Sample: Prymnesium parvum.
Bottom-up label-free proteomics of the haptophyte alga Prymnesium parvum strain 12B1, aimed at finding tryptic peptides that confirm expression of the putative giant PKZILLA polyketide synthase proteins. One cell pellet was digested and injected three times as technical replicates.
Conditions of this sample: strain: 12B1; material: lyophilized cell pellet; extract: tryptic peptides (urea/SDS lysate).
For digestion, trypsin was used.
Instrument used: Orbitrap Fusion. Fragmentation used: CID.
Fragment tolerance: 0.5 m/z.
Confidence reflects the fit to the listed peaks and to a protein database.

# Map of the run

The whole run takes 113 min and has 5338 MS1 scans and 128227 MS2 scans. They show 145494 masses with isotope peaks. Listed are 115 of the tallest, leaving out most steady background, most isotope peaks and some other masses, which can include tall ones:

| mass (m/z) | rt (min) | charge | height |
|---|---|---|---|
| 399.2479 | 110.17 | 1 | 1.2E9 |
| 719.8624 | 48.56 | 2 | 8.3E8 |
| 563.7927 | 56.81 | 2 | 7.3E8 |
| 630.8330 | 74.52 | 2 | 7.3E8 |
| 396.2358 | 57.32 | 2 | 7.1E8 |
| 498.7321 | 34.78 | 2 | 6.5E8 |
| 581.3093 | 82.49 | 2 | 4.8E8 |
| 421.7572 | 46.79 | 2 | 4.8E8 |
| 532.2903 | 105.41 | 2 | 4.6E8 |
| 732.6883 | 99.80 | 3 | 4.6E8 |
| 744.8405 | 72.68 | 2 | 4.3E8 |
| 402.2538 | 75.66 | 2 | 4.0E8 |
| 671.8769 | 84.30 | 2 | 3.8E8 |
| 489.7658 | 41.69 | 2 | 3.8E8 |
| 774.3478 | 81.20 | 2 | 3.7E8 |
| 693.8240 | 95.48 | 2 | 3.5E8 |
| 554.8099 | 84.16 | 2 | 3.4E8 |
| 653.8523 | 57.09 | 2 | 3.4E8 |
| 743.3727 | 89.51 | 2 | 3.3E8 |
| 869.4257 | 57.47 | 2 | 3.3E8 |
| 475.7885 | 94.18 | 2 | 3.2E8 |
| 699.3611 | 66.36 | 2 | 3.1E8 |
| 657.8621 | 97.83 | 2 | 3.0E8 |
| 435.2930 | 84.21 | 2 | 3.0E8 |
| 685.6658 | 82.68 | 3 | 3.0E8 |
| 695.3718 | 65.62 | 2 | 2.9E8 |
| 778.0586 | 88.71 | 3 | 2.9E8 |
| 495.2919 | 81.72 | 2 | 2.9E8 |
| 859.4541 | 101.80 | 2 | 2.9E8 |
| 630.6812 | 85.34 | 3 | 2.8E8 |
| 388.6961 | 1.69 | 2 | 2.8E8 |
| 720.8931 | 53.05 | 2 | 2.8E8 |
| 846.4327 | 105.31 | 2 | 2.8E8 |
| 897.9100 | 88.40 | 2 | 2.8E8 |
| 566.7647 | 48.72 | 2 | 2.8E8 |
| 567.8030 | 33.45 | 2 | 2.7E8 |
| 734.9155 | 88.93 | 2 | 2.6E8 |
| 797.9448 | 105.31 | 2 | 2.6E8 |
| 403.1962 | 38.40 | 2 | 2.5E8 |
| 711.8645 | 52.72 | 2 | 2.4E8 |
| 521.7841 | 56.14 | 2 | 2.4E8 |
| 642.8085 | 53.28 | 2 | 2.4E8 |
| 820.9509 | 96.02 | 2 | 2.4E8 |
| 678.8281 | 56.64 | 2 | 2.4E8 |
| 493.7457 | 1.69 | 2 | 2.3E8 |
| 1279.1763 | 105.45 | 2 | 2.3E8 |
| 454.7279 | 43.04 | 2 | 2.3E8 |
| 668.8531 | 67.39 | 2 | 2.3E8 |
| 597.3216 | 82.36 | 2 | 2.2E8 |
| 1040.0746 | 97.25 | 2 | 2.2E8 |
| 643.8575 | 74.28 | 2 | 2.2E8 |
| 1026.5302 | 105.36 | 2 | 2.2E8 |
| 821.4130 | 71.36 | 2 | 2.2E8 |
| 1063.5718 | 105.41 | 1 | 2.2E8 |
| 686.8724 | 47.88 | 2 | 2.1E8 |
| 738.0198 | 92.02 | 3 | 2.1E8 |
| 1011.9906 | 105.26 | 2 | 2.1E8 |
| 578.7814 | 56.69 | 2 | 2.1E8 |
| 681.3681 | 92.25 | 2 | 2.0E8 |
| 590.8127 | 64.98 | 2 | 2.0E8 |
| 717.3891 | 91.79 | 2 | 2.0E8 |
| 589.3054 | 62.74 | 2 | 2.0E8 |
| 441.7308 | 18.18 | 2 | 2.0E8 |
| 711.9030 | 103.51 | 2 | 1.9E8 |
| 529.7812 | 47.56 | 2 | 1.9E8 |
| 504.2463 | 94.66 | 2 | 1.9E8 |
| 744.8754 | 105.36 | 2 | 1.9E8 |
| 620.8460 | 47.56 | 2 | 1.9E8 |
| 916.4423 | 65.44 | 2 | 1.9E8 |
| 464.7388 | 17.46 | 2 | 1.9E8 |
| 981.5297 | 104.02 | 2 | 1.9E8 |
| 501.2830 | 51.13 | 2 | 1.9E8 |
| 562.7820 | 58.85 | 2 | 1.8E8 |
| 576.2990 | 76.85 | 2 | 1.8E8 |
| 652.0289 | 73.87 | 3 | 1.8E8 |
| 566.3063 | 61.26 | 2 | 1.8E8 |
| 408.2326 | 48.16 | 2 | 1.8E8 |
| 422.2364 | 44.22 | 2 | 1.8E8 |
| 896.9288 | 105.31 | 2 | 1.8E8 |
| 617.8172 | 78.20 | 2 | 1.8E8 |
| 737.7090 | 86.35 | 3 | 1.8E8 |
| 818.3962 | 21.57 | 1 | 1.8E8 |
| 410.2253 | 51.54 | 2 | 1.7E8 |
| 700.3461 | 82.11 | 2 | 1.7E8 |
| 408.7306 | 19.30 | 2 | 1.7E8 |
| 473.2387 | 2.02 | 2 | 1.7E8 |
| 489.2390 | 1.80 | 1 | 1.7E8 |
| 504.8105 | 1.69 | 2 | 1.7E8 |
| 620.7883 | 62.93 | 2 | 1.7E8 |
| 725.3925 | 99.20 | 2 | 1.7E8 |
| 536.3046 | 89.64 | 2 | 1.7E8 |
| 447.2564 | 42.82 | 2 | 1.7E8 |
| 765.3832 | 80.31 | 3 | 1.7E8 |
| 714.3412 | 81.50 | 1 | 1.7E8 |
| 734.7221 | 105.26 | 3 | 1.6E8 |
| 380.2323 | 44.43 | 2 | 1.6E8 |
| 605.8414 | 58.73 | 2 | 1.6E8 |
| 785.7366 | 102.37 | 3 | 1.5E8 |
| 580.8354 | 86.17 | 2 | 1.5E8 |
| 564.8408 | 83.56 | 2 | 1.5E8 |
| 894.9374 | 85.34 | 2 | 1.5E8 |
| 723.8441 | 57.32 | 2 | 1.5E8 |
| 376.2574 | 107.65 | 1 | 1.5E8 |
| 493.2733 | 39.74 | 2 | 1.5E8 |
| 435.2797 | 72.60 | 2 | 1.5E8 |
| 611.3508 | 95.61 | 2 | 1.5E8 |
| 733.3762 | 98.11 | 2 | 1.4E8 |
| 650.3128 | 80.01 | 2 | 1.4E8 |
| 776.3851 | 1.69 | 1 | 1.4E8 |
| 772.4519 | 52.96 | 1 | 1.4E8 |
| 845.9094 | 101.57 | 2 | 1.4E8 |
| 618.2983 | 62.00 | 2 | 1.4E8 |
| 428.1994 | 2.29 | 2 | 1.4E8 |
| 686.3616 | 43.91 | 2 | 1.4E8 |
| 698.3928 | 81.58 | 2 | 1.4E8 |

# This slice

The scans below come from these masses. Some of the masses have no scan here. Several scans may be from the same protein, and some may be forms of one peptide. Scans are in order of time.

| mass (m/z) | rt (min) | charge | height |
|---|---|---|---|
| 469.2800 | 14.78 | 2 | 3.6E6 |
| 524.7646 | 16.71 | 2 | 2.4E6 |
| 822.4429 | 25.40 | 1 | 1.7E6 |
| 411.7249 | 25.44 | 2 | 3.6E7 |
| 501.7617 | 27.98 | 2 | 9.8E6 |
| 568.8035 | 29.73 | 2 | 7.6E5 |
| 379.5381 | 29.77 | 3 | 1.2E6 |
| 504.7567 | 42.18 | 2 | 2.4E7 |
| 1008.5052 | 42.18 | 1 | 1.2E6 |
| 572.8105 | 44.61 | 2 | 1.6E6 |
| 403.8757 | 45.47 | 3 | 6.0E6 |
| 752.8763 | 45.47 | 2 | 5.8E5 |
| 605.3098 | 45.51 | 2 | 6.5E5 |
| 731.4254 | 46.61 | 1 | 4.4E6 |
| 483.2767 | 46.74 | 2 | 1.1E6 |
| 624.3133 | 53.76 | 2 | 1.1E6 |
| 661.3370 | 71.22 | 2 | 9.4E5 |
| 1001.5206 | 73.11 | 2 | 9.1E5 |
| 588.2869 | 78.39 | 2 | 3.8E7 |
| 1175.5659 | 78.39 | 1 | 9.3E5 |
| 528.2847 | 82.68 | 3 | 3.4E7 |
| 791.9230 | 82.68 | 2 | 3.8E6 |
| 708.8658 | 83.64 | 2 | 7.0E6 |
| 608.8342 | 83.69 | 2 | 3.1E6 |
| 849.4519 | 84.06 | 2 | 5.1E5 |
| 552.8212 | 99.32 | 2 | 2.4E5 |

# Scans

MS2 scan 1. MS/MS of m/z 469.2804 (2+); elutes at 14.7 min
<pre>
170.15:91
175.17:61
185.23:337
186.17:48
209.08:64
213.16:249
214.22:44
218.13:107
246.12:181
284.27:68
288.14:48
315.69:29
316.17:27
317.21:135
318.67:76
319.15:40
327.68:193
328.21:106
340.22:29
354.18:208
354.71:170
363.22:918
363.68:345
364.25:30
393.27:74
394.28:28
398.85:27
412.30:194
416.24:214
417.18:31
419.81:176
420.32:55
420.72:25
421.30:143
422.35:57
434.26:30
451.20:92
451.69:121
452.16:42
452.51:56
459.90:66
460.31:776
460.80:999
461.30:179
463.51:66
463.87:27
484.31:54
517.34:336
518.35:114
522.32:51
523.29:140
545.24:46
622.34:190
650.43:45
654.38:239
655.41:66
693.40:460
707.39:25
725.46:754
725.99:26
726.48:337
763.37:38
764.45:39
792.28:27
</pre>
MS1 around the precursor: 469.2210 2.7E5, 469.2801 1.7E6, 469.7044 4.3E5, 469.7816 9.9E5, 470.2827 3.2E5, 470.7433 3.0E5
Matched peaks:
y1 +R 175.17
y2 +I 288.14
y3 +Q 416.24
y4 +T 517.34
y5 +H 654.38
y5++ 327.68
y6 +A 725.46
y6++ 363.22
y7++ +I 419.81
b2 +VI 213.16
b3 +A 284.27
b4 +H 421.30
b5 +T 522.32
b6 +Q 650.43
b7 +I 763.37
y6-H2O 707.39
y6-H2O++ 354.18
a2 185.23
a4 393.27
a6 622.34
precursor-H2O++ 460.31
y3 M+1 417.18
b4 M+1 422.35
y4 M+1 518.35
y5 M+1 655.41
Interpretation: VIAHTQIR, probability 99%
Protein: 60S ribosomal protein L3 (AB1Y20_021174, A0AB34JLI9)

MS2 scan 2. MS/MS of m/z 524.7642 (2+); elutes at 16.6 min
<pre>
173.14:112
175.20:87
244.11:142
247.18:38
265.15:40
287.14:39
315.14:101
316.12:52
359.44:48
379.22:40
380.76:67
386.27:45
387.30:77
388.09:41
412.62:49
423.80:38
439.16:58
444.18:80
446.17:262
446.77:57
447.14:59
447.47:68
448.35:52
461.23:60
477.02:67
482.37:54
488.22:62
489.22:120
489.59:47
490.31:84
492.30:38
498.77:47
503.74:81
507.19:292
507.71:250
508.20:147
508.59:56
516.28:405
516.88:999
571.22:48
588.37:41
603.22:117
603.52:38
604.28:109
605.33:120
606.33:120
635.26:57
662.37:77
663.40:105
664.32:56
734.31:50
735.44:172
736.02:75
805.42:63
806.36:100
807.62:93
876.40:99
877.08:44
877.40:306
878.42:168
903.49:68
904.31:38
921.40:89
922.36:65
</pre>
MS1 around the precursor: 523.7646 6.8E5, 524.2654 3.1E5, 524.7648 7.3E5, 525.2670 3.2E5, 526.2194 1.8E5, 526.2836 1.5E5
Matched peaks: no ion series assigned
Interpretation: none found

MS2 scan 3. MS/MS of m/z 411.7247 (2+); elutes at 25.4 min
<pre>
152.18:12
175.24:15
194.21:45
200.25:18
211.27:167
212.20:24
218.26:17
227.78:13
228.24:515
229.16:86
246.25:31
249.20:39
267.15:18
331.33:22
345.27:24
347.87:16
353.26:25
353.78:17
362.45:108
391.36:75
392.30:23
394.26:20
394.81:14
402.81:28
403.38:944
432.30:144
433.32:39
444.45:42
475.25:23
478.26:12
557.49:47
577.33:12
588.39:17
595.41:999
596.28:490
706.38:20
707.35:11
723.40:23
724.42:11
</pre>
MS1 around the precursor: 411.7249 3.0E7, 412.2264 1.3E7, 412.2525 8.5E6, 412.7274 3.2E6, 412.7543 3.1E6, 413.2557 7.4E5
Matched peaks:
y1 +R 175.24
y2 +A 246.25
y3 +V 345.27
y4 +S 432.30
y5 +Y 595.41
y6 +Q 723.40
y6++ 362.45
b2 +VQ 228.24
b3 +Y 391.36
b4 +S 478.26
y6-NH3 706.38
y6-H2O++ 353.26
b2-NH3 211.27
precursor-H2O++ 402.81
b3 M+1 392.30
y4 M+1 433.32
y5 M+1 596.28
y6-NH3 M+1 707.35
y6 M+1 724.42
Interpretation: VQYSVAR, probability 99%
Protein: 60S ribosomal protein L3 (AB1Y20_021174, A0AB34JLI9)

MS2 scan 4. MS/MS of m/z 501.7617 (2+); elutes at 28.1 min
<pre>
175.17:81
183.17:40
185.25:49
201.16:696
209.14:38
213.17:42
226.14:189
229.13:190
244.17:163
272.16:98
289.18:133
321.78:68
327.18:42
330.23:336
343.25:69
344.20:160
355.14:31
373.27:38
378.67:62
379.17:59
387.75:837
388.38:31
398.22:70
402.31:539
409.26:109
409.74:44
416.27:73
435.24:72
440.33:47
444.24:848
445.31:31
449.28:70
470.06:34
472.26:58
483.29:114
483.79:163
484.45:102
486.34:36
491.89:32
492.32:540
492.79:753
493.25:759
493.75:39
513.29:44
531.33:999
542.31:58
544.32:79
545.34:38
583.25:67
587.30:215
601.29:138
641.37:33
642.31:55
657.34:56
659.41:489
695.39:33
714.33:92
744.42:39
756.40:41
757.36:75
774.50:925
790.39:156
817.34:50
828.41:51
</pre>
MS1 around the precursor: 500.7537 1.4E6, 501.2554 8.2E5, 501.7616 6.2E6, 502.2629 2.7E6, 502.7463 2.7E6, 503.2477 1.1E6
Matched peaks:
y1 +R 175.17
y2 +N 289.18
y3 +L 402.31
y4 +E 531.33
y5 +K 659.41
y5++ 330.23
y6 +D 774.50
y6++ 387.75
y7++ +I 444.24
b2 +DI 229.13
b3 +D 344.20
b4 +K 472.26
b5 +E 601.29
b6 +L 714.33
b7 +N 828.41
y2-NH3 272.16
y4-H2O 513.29
y5-H2O 641.37
y6-H2O 756.40
y6-NH3 757.36
b5-H2O 583.25
a2 201.16
precursor-H2O++ 493.25
Interpretation: DIDKELNR, probability 99%
Protein: 60S ribosomal protein L3 (AB1Y20_021174, A0AB34JLI9)

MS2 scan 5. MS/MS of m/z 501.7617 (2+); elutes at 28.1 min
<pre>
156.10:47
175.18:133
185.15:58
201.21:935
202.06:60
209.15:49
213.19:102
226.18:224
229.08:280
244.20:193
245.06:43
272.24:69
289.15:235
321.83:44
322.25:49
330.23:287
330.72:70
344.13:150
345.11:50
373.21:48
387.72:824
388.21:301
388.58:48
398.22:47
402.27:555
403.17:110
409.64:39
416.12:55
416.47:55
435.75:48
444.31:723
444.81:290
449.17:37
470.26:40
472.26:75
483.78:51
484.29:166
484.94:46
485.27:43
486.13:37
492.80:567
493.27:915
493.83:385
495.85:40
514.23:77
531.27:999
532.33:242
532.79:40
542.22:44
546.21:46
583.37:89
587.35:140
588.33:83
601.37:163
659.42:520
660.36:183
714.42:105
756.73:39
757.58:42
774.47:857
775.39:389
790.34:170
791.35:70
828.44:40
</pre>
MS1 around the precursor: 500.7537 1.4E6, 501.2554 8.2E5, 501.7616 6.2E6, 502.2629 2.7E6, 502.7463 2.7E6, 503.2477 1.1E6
Same precursor as scan 4 and at about the same time. Recurring here: scan 4's y2, y3, y4, y5, y5++, y6, y6++ and y7++.
Matched peaks:
y1 +R 175.18
y2 +N 289.15
y3 +L 402.27
y4 +E 531.27
y5 +K 659.42
y5++ 330.23
y6 +D 774.47
y6++ 387.72
y7++ +I 444.31
b2 +DI 229.08
b3 +D 344.13
b4 +K 472.26
b5 +E 601.37
b6 +L 714.42
b7 +N 828.44
y4-NH3 514.23
b5-H2O 583.37
a2 201.21
precursor-H2O++ 492.80
y3 M+1 403.17
y4 M+1 532.33
y5 M+1 660.36
y6 M+1 775.39
Interpretation: DIDKELNR, probability 99%
Protein: 60S ribosomal protein L3 (AB1Y20_021174, A0AB34JLI9)

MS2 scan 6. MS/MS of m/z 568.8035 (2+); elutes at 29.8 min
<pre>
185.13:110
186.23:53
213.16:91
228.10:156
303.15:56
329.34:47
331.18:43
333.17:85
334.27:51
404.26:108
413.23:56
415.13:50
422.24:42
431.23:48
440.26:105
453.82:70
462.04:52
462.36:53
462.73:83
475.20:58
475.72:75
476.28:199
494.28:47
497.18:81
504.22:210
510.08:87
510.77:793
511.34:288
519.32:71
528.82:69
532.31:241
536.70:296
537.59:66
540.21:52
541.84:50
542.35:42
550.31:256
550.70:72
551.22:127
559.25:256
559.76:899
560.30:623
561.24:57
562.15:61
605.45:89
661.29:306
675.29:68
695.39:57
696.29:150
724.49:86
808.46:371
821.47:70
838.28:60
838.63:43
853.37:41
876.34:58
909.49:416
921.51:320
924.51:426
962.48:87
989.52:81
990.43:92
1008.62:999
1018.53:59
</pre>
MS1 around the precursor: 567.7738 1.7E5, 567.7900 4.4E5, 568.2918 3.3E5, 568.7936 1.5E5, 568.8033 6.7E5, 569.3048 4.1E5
Matched peaks:
y2 +QR 303.15
y3 +T 404.26
y4 +Q 532.31
y5 +E 661.29
y5++ 331.18
y6 +F 808.46
y7 +L 921.51
y8 +S 1008.62
b3 +KSL 329.34
b4 +F 476.28
b5 +E 605.45
b8 +QTQ 962.48
precursor-H2O++ 559.76
Interpretation: KSLFEQTQR, probability 99%
Protein: 60S ribosomal protein L3 (AB1Y20_021174, A0AB34JLI9)

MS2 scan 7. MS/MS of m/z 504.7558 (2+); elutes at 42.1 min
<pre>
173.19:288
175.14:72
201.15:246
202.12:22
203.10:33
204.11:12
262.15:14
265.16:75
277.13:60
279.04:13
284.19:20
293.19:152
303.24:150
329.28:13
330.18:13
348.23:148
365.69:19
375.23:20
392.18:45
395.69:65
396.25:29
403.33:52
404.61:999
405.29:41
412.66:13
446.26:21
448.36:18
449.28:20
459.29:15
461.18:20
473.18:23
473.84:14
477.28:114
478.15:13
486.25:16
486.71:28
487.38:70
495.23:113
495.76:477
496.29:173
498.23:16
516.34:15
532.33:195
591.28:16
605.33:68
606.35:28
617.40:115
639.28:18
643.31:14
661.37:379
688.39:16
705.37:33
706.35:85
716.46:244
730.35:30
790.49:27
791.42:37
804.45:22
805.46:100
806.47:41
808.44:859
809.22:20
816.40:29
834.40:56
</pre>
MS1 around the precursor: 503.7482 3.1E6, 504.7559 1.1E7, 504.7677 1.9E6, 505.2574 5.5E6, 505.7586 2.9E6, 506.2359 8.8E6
Relative to scan 6, the neutral mass is about 128.10 Da lighter. Shared peaks include that scan's y2, y4, y5 and y6. Moved by the same mass: that scan's b3 to 201.15 (b2 here), b4 to 348.23 (b3 here), b5 to 477.28 (b4 here), b8 to 834.40 (b7 here).
Matched peaks:
y1 +R 175.14
y2 +Q 303.24
y4 +QT 532.33
y5 +E 661.37
y6 +F 808.44
y6++ 404.61
b2 +SL 201.15
b3 +F 348.23
b4 +E 477.28
b5 +Q 605.33
b6 +T 706.35
b7 +Q 834.40
y6-H2O 790.49
y6-NH3 791.42
b7-H2O 816.40
a2 173.19
precursor-H2O++ 495.76
b4 M+1 478.15
b5 M+1 606.35
Interpretation: SLFEQTQR, probability 99%
Protein: 60S ribosomal protein L3 (AB1Y20_021174, A0AB34JLI9)

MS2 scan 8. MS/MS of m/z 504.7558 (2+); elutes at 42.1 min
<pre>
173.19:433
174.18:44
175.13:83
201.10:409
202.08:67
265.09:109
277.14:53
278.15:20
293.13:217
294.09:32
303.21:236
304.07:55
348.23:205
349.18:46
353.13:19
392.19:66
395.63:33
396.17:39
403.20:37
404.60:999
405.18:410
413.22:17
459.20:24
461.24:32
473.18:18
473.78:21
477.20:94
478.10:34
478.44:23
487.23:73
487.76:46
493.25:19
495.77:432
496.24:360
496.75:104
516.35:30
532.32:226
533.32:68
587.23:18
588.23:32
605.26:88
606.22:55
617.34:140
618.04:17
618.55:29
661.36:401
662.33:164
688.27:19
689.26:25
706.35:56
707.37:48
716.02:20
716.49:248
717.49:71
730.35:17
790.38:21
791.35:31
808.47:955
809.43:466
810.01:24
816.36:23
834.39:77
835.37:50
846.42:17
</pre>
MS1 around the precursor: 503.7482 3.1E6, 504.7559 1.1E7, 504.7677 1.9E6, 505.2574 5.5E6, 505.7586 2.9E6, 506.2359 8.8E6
Same precursor as scan 7 and at about the same time. Shared peaks include scan 7's b6, b7, y1, y2, y4, y5, y6 and y6++.
Matched peaks:
y1 +R 175.13
y2 +Q 303.21
y4 +QT 532.32
y5 +E 661.36
y6 +F 808.47
y6++ 404.60
y7++ +L 461.24
b2 +SL 201.10
b3 +F 348.23
b4 +E 477.20
b5 +Q 605.26
b6 +T 706.35
b7 +Q 834.39
y6-H2O 790.38
y6-NH3 791.35
b4-H2O 459.20
b5-NH3 588.23
b6-NH3 689.26
b7-H2O 816.36
a2 173.19
precursor-H2O++ 495.77
b4 M+1 478.10
y4 M+1 533.32
y5 M+1 662.33
y6 M+1 809.43
b7 M+1 835.37
Interpretation: SLFEQTQR, probability 99%
Protein: 60S ribosomal protein L3 (AB1Y20_021174, A0AB34JLI9)

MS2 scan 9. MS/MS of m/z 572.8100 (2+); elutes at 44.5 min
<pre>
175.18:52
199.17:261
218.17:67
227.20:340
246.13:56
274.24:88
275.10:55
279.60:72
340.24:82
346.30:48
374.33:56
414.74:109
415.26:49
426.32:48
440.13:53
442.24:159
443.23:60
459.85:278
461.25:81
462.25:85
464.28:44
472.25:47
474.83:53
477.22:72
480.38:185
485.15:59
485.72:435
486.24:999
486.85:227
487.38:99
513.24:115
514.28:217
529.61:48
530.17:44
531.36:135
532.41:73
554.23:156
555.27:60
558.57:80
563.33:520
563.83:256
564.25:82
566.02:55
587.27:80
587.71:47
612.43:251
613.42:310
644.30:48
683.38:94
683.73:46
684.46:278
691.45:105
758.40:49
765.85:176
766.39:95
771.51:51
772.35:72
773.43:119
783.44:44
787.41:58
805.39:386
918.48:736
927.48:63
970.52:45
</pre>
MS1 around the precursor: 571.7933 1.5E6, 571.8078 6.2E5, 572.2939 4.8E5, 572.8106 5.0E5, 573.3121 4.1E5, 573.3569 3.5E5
Matched peaks:
y2 +AK 218.17
y4 +DE 462.25
y5 +T 563.33
y6 +Q 691.45
y6++ 346.30
y7 +N 805.39
y8 +L 918.48
y8++ 459.85
b2 +LL 227.20
b3 +L 340.24
b6 +NQT 683.38
b8 +DE 927.48
y7-H2O 787.41
a2 199.17
a4 426.32
a9 970.52
precursor-H2O++ 563.83
Interpretation: LLLNQTDEAK, probability 99%
Protein: Cilia- and flagella-associated protein 70 (AB1Y20_016234, A0AB34IC91)

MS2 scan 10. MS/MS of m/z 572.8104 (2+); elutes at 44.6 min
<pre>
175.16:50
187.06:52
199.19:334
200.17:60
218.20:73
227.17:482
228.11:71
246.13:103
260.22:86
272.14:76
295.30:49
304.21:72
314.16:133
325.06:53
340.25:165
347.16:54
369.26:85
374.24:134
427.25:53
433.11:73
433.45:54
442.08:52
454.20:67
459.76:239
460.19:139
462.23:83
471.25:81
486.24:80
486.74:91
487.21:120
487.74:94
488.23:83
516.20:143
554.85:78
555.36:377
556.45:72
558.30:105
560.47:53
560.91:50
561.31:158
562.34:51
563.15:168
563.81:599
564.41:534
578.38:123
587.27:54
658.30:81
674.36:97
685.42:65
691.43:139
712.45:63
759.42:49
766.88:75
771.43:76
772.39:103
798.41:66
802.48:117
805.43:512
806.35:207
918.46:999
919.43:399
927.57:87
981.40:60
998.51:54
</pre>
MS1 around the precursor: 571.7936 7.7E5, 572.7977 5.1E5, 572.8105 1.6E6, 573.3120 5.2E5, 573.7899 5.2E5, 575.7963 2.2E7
Same precursor as scan 9 and at about the same time. Shared peaks include that scan's b8, y2, y4, y5, y6, y7, y8 and y8++.
Matched peaks:
y2 +AK 218.20
y3 +E 347.16
y4 +D 462.23
y5 +T 563.15
y6 +Q 691.43
y7 +N 805.43
y8 +L 918.46
y8++ 459.76
y9++ +L 516.20
b2 +LL 227.17
b3 +L 340.25
b4 +N 454.20
b7 +QTD 798.41
b8 +E 927.57
b9 +A 998.51
y6-NH3 674.36
b9-NH3 981.40
a2 199.19
precursor-H2O++ 563.81
y7 M+1 806.35
y8 M+1 919.43
Interpretation: LLLNQTDEAK, probability 99%
Protein: Cilia- and flagella-associated protein 70 (AB1Y20_016234, A0AB34IC91)

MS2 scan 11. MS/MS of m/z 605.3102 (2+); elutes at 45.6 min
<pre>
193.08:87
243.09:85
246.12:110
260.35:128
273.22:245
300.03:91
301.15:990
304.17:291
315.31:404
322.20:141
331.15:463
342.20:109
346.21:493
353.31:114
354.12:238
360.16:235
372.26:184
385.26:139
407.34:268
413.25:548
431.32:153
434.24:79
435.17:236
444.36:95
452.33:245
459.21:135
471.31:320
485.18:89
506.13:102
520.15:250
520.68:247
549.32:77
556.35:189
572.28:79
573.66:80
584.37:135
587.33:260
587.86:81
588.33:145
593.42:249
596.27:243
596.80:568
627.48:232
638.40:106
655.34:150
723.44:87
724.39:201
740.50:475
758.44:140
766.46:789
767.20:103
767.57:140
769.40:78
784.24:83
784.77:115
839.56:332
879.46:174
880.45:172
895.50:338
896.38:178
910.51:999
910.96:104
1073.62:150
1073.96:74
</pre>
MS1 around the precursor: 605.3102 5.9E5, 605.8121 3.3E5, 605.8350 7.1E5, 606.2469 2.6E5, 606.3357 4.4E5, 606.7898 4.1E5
Matched peaks:
y3 +PAK 315.31
y4 +H 452.33
y5 +W 638.40
y7 +GA 766.46
y8 +I 879.46
b3 +VAC(+57.02) 331.15
b4 +I 444.36
b6 +GA 572.28
b7 +W 758.44
b8 +H 895.50
y4-H2O 434.24
b7-H2O 740.50
precursor-H2O++ 596.80
b8 M+1 896.38
Interpretation: VAC(+57.02)IGAWHPAK, probability 99%
Protein: 60S ribosomal protein L3 (AB1Y20_021174, A0AB34JLI9)

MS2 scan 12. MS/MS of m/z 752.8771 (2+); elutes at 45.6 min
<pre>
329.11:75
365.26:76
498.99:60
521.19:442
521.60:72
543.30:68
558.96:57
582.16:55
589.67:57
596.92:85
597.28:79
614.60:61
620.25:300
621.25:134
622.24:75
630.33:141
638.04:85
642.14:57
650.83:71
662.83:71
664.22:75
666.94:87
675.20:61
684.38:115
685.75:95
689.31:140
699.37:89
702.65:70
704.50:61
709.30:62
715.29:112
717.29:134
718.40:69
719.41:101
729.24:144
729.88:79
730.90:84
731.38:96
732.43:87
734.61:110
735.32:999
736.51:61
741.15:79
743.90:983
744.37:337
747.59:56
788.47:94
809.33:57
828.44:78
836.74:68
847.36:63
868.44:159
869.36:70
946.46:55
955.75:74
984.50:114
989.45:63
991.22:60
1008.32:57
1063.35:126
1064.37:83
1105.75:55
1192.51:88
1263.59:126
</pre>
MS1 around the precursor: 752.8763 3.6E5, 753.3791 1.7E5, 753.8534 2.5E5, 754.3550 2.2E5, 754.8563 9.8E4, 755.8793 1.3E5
Matched peaks:
y4 521.19
y5 +V 620.25
y6 +V 719.41
y7 +Q 847.36
y11 1192.51
y11++ 596.92
y12 +A 1263.59
y13++ +L 689.31
b10 984.50
b9-NH3 868.44
a7 630.33
precursor-H2O++ 743.90
y5 M+1 621.25
b9-NH3 M+1 869.36
Interpretation: QLASGSNQVVC(+57.02)VSR, probability 99%
Protein: RCC1-like domain-containing protein (AB1Y20_015589, A0AB34K190)

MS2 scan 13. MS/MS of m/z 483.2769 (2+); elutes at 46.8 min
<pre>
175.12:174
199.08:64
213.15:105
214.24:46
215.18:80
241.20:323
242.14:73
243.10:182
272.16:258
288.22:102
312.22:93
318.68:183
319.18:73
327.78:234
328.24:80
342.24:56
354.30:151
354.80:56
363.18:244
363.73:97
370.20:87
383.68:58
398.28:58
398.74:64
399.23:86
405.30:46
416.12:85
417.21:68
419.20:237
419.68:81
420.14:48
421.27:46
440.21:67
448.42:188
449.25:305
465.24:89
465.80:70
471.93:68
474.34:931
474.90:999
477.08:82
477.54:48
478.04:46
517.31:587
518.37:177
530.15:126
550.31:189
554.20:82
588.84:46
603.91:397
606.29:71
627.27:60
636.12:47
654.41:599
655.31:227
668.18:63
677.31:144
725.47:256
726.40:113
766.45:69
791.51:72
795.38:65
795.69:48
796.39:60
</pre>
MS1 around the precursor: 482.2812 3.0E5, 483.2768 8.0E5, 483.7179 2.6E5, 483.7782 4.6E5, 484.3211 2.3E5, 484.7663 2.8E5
Relative to scan 1, the neutral mass is about 27.99 Da heavier. Shared peaks include scan 1's y1, y2, y4, y5, y5++, y6, y6++ and y7++. Shifted by that mass: scan 1's b2 to 241.20, b3 to 312.22, b4 to 449.25, b5 to 550.31, b7 to 791.51.
Matched peaks:
y1 +R 175.12
y2 +I 288.22
y4 +TQ 517.31
y5 +H 654.41
y5++ 327.78
y6 +A 725.47
y6++ 363.18
y7++ +I 419.68
b2 +(+27.99)-VI 241.20
b3 +A 312.22
b4 +H 449.25
b5 +T 550.31
b7 +QI 791.51
y3-H2O 398.28
y3-NH3 399.23
a2 213.15
precursor-H2O++ 474.34
y4 M+1 518.37
y5 M+1 655.31
y6 M+1 726.40
Interpretation: (+27.99)-VIAHTQIR, probability 90%
Protein: 60S ribosomal protein L3 (AB1Y20_021174, A0AB34JLI9)

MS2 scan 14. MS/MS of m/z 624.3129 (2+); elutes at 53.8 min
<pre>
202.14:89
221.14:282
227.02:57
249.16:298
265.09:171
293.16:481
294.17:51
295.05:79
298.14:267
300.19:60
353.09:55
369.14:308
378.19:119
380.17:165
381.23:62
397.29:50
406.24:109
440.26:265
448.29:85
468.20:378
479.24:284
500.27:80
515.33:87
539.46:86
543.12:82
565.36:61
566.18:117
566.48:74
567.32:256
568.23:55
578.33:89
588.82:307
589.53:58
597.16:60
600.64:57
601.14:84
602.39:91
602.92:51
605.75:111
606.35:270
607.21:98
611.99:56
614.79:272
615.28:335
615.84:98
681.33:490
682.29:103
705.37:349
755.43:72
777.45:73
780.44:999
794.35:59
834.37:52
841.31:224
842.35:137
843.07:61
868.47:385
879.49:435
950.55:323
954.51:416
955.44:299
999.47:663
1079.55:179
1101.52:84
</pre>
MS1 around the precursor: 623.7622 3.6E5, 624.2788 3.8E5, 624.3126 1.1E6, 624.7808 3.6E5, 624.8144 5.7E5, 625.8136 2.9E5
Matched peaks:
y4 479.24
y5 +S 566.18
y6 +D 681.33
y7 +V 780.44
y8 +V 879.49
y9 +A 950.55
y10 +E 1079.55
y11++ +P 588.82
b3 +APE 298.14
b4 +A 369.14
b5 +V 468.20
b6 +V 567.32
b11 1101.52
a5 or y8++ 440.26
precursor-H2O++ 615.28
b6 M+1 568.23
Interpretation: APEAVVDSNFAK, probability 98%
Protein: Cilia- and flagella-associated protein 70 (AB1Y20_016234, A0AB34IC91)

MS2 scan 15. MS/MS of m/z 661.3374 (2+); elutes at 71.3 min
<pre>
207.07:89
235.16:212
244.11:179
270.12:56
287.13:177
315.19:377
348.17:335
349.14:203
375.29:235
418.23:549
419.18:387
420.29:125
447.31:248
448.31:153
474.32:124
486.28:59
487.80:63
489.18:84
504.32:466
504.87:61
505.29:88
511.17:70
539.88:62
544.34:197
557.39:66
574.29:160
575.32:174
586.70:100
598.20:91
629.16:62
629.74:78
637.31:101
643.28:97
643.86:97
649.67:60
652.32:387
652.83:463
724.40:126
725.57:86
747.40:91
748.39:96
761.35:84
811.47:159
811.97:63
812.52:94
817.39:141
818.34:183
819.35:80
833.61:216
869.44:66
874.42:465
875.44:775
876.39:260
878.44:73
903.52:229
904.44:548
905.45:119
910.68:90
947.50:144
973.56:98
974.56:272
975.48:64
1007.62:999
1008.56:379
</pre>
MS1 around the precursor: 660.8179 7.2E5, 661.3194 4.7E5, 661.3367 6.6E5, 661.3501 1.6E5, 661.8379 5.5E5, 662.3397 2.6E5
Matched peaks:
y3 +SLR 375.29
y4 +V 474.32
y5 +Y 637.31
y6 +S 724.40
y7 +S 811.47
y8 +V 910.68
y9 +P 1007.62
y9++ 504.32
y10++ +A 539.88
b3 +GAD 244.11
b4 +A 315.19
b6 +PV 511.17
b7 +S 598.20
b10 +SYV 947.50
y2-H2O 270.12
a4 287.13
precursor-H2O++ 652.32
y9 M+1 1008.56
Interpretation: GADAPVSSYVSLR, probability 99%
Protein: Cilia- and flagella-associated protein 70 (AB1Y20_016234, A0AB34IC91)

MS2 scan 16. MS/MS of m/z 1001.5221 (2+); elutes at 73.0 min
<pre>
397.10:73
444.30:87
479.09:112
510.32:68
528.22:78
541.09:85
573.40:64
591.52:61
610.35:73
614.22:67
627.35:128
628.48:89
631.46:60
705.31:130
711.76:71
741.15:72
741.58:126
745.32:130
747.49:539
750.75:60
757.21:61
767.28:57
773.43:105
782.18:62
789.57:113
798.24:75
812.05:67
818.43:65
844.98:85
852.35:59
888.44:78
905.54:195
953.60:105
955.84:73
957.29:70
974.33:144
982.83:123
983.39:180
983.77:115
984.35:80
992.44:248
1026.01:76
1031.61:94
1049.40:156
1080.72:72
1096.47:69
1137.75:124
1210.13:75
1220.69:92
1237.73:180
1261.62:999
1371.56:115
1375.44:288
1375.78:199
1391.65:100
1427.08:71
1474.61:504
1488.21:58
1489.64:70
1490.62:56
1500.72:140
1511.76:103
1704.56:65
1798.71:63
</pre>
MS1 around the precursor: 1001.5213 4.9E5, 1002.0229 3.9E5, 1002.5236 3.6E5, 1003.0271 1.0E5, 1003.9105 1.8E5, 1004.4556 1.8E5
Matched peaks:
y7 747.49
y8 +A 818.43
y9 +S 905.54
y11 +GS 1049.40
y13 +PD 1261.62
y13++ 631.46
y14 +N 1375.44
y15 +V 1474.61
y17++ +TI 844.98
b5 528.22
b6 +V 627.35
b7 +N 741.58
b9 +PD 953.60
y4-H2O 444.30
y11-H2O 1031.61
b4-H2O 397.10
b5-H2O 510.32
b11-NH3 1080.72
b13-H2O 1237.73
Interpretation: IISTIVNPDGSSAPTSSSIR, probability 99%
Protein: Major facilitator superfamily (MFS) profile domain-containing protein (AB1Y20_017721, A0AB34JNY5)

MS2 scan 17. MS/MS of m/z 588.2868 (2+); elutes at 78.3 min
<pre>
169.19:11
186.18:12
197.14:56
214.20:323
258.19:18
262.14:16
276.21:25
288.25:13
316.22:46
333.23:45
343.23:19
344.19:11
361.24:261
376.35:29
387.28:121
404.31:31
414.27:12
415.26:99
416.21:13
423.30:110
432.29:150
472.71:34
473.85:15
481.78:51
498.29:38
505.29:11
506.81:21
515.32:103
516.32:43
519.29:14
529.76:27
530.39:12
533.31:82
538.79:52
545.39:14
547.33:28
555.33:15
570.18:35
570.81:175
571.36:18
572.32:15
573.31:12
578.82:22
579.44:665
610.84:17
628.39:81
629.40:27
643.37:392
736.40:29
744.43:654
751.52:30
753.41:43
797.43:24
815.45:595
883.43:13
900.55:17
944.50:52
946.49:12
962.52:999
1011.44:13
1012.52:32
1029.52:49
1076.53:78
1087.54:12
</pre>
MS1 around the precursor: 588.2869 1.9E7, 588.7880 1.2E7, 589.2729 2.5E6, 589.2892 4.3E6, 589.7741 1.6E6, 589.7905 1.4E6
Matched peaks:
y2 +EK 276.21
y3 +F 423.30
y5 +GY 643.37
y6 +T 744.43
y7 +A 815.45
y8 +F 962.52
y8++ 481.78
y9 +N 1076.53
y9++ 538.79
b2 +VN 214.20
b3 +F 361.24
b4 +A 432.29
b5 +T 533.31
b7 +GY 753.41
b9 +FE 1029.52
y7-H2O 797.43
y8-H2O 944.50
y9-H2O++ 529.76
b2-NH3 197.14
b4-NH3 415.26
b5-H2O 515.32
b7-NH3 736.40
b9-NH3 1012.52
a3 333.23
a4 404.31
precursor-H2O++ 579.44
b4-NH3 M+1 416.21
Interpretation: VNFATGYFEK, probability 99%
Protein: 60S ribosomal protein L3 (AB1Y20_021174, A0AB34JLI9)

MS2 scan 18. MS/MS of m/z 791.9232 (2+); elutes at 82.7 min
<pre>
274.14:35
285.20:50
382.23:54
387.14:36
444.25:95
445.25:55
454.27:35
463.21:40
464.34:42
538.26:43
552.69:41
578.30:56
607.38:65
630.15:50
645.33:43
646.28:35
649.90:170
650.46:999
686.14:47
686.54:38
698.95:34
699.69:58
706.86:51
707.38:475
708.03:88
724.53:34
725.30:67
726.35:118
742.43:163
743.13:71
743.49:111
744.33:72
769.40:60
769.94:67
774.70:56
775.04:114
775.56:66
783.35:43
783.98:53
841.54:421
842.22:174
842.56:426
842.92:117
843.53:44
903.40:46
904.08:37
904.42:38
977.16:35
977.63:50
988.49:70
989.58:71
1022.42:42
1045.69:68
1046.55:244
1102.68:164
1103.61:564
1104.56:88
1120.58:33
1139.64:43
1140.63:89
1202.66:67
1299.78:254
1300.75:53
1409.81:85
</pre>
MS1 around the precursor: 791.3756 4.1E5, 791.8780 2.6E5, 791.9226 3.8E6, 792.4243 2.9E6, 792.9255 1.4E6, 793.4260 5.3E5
Matched peaks:
y2 +VR 274.14
y3 +L 387.14
y4 +G 444.25
y5 +Y 607.38
y7 +PH 841.54
y8 +F 988.49
y9 +G 1045.69
y10 +G 1102.68
y12++ +PV 649.90
y13++ +N 706.86
b3 +GIN 285.20
b4 +P 382.23
b6 +VG 538.26
b8 +GF 742.43
b11 +PHY 1139.64
y6-H2O 726.35
b5-H2O 463.21
b5-NH3 464.34
b7-NH3 578.30
b8-H2O 724.53
b8-NH3 725.30
Interpretation: GINPVGGFPHYGLVR, probability 99%
Protein: 60S ribosomal protein L3 (AB1Y20_021174, A0AB34JLI9)

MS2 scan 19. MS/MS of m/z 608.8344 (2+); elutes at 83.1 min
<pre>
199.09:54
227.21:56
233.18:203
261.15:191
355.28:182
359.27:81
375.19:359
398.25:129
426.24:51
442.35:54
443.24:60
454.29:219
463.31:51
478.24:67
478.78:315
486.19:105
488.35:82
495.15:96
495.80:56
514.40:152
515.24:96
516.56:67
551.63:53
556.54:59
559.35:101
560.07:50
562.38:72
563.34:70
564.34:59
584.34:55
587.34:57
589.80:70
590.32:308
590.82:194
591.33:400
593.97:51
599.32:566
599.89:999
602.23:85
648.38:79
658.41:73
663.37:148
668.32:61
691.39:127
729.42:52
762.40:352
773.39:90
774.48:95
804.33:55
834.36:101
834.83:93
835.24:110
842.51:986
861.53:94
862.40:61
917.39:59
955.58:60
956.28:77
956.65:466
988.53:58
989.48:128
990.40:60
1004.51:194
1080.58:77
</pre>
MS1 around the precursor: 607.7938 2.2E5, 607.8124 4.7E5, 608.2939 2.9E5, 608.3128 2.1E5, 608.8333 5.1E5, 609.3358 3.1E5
Matched peaks:
y3 +ALR 359.27
y4 +E 488.35
y5 +V 587.34
y6 +A 658.41
y8 +PS 842.51
y9 +N 956.65
y9++ 478.78
b2 +FL 261.15
b3 +N 375.19
b5 +PS 559.35
b7 +AV 729.42
b4-H2O 454.29
a2 233.18
precursor-H2O++ 599.89
Interpretation: FLNPSAVEALR, probability 99%
Protein: Cilia- and flagella-associated protein 70 (AB1Y20_016234, A0AB34IC91)

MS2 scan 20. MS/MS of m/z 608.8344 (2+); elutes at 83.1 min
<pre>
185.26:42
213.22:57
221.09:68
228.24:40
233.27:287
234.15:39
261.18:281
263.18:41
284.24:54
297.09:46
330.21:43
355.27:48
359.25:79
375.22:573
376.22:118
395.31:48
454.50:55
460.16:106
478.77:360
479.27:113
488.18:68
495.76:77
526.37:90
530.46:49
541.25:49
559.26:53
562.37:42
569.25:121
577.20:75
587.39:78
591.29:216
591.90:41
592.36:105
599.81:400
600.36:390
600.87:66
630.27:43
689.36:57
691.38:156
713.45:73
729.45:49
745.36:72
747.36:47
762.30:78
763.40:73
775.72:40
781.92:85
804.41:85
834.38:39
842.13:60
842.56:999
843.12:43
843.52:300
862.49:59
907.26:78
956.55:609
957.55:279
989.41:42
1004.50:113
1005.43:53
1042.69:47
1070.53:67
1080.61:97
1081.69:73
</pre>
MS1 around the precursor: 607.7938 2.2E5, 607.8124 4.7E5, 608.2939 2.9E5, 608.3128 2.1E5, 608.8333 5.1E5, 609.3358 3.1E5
The same precursor as scan 19 and at about the same time. Shared peaks include scan 19's b5, b7, y3, y4, y5, y8, y9 and y9++.
Matched peaks:
y3 +ALR 359.25
y4 +E 488.18
y5 +V 587.39
y7 +SA 745.36
y8 +P 842.56
y9 +N 956.55
y9++ 478.77
b2 +FL 261.18
b3 +N 375.22
b5 +PS 559.26
b6 +A 630.27
b7 +V 729.45
b10 +EAL 1042.69
y10-H2O++ 526.37
b5-H2O 541.25
a2 233.27
precursor-H2O++ 599.81
b3 M+1 376.22
y9 M+1 957.55
Interpretation: FLNPSAVEALR, probability 99%
Protein: Cilia- and flagella-associated protein 70 (AB1Y20_016234, A0AB34IC91)

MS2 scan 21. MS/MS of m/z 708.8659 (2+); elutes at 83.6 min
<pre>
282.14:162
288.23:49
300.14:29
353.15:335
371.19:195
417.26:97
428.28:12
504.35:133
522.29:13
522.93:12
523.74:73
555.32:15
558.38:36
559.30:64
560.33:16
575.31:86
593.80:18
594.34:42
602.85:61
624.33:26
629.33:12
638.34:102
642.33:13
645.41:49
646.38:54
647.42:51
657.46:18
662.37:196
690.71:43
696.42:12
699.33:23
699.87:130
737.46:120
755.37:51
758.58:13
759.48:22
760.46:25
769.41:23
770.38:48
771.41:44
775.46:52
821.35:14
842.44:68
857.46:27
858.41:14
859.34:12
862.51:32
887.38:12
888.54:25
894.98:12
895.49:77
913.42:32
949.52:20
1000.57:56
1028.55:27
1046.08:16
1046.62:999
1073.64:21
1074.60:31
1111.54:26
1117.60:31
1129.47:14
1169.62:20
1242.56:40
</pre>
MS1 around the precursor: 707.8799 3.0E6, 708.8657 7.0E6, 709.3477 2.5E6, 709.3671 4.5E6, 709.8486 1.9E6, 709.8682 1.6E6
Matched peaks: no ion series assigned
Interpretation: no reliable match

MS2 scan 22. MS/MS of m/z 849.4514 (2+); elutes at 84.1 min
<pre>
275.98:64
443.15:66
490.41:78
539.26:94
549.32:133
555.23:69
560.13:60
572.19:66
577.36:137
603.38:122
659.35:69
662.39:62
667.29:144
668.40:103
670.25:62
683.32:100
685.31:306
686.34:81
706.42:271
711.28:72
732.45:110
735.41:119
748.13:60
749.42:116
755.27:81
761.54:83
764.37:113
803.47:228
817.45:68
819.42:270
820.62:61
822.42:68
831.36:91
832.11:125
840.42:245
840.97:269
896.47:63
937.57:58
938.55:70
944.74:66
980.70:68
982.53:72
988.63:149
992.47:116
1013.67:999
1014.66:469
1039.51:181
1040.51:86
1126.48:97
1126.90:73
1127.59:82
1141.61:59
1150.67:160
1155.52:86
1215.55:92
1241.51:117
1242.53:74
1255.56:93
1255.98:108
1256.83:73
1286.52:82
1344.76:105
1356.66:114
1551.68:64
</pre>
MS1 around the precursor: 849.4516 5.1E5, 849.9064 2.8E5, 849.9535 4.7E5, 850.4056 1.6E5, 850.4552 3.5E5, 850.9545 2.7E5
Matched peaks:
y4 490.41
y5 +I 603.38
y6 +E 732.45
y7 +A 803.47
y9 +PI 1013.67
y10 +Q 1141.61
y14++ 749.42
b4 443.15
b7 +GGQ 685.31
b6-H2O 539.26
b7-H2O 667.29
b8-H2O 764.37
a10 938.55
precursor-H2O++ 840.42
b7 M+1 686.34
y9 M+1 1014.66
Interpretation: EALEGGQPIAEITITR, probability 99%
Protein: Cilia- and flagella-associated protein 70 (AB1Y20_016234, A0AB34IC91)

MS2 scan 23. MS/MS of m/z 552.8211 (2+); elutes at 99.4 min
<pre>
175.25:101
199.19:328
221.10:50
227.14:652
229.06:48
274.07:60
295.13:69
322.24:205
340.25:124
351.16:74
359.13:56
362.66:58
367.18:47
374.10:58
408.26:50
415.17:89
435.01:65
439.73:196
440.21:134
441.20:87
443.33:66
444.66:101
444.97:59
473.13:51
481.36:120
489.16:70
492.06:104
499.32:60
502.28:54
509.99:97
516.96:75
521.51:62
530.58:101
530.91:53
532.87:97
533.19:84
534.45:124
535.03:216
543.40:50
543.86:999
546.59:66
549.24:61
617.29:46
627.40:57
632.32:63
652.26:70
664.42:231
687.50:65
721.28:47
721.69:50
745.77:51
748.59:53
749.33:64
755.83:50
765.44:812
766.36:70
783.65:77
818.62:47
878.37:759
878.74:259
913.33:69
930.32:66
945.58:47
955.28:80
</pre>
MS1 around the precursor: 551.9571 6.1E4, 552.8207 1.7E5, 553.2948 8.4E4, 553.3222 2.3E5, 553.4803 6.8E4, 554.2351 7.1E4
Matched peaks:
y1 +R 175.25
y2 +F 322.24
y4 +NL 549.24
y5 +D 664.42
y6 +T 765.44
y7 +I 878.37
y7++ 439.73
b2 +LL 227.14
b3 +I 340.25
b7 783.65
a2 199.19
precursor-H2O++ 543.86
Interpretation: LLITDNLFR, probability 99%
Protein: Protein pelota homolog (AB1Y20_000781, A0AB34K6V6)

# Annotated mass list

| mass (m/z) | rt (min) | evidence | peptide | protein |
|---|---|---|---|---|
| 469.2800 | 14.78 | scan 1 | VIAHTQIR | 60S ribosomal protein L3 (A0AB34JLI9) |
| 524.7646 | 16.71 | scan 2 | unassigned | - |
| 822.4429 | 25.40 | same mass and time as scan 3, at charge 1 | VQYSVAR | 60S ribosomal protein L3 (A0AB34JLI9) |
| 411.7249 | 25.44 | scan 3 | VQYSVAR | 60S ribosomal protein L3 (A0AB34JLI9) |
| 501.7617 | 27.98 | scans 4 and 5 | DIDKELNR | 60S ribosomal protein L3 (A0AB34JLI9) |
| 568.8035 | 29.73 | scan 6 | KSLFEQTQR | 60S ribosomal protein L3 (A0AB34JLI9) |
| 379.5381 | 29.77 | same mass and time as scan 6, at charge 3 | KSLFEQTQR | 60S ribosomal protein L3 (A0AB34JLI9) |
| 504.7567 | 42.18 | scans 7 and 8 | SLFEQTQR | 60S ribosomal protein L3 (A0AB34JLI9) |
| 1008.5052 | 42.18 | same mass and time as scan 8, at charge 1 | SLFEQTQR | 60S ribosomal protein L3 (A0AB34JLI9) |
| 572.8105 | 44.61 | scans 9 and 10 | LLLNQTDEAK | Cilia- and flagella-associated protein 70 (A0AB34IC91) |
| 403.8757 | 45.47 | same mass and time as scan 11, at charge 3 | VAC(+57.02)IGAWHPAK | 60S ribosomal protein L3 (A0AB34JLI9) |
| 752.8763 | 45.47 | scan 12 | QLASGSNQVVC(+57.02)VSR | RCC1-like domain-containing protein (A0AB34K190) |
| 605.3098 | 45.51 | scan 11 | VAC(+57.02)IGAWHPAK | 60S ribosomal protein L3 (A0AB34JLI9) |
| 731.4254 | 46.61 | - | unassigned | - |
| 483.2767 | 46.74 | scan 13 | (+27.99)-VIAHTQIR | 60S ribosomal protein L3 (A0AB34JLI9) |
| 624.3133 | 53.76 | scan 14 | APEAVVDSNFAK | Cilia- and flagella-associated protein 70 (A0AB34IC91) |
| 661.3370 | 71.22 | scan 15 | GADAPVSSYVSLR | Cilia- and flagella-associated protein 70 (A0AB34IC91) |
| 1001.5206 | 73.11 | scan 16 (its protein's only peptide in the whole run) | IISTIVNPDGSSAPTSSSIR | Major facilitator superfamily (MFS) profile domain-containing protein (A0AB34JNY5) (rests on one peptide) |
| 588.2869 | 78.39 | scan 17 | VNFATGYFEK | 60S ribosomal protein L3 (A0AB34JLI9) |
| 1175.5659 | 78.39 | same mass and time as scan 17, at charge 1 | VNFATGYFEK | 60S ribosomal protein L3 (A0AB34JLI9) |
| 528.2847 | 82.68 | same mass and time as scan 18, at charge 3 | GINPVGGFPHYGLVR | 60S ribosomal protein L3 (A0AB34JLI9) |
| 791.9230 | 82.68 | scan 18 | GINPVGGFPHYGLVR | 60S ribosomal protein L3 (A0AB34JLI9) |
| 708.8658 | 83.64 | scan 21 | unassigned | - |
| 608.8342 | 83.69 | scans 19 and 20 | FLNPSAVEALR | Cilia- and flagella-associated protein 70 (A0AB34IC91) |
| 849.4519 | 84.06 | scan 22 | EALEGGQPIAEITITR | Cilia- and flagella-associated protein 70 (A0AB34IC91) |
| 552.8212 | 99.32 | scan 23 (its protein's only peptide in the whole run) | LLITDNLFR | Protein pelota homolog (A0AB34K6V6) (rests on one peptide) |

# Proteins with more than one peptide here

- Scans 1, 3, 4, 5, 6, 7, 8, 11, 13, 17 and 18: 8 peptides of 60S ribosomal protein L3 (AB1Y20_021174, A0AB34JLI9). These scans cover residues 143-150, 160-167, 192-201, 249-266, 304-318 and 340-348 of its 389 residues.
- Scans 9, 10, 14, 15, 19, 20 and 22: 5 peptides of Cilia- and flagella-associated protein 70 (AB1Y20_016234, A0AB34IC91). These scans cover residues 22-34, 258-284, 288-299 and 769-778 of its 981 residues.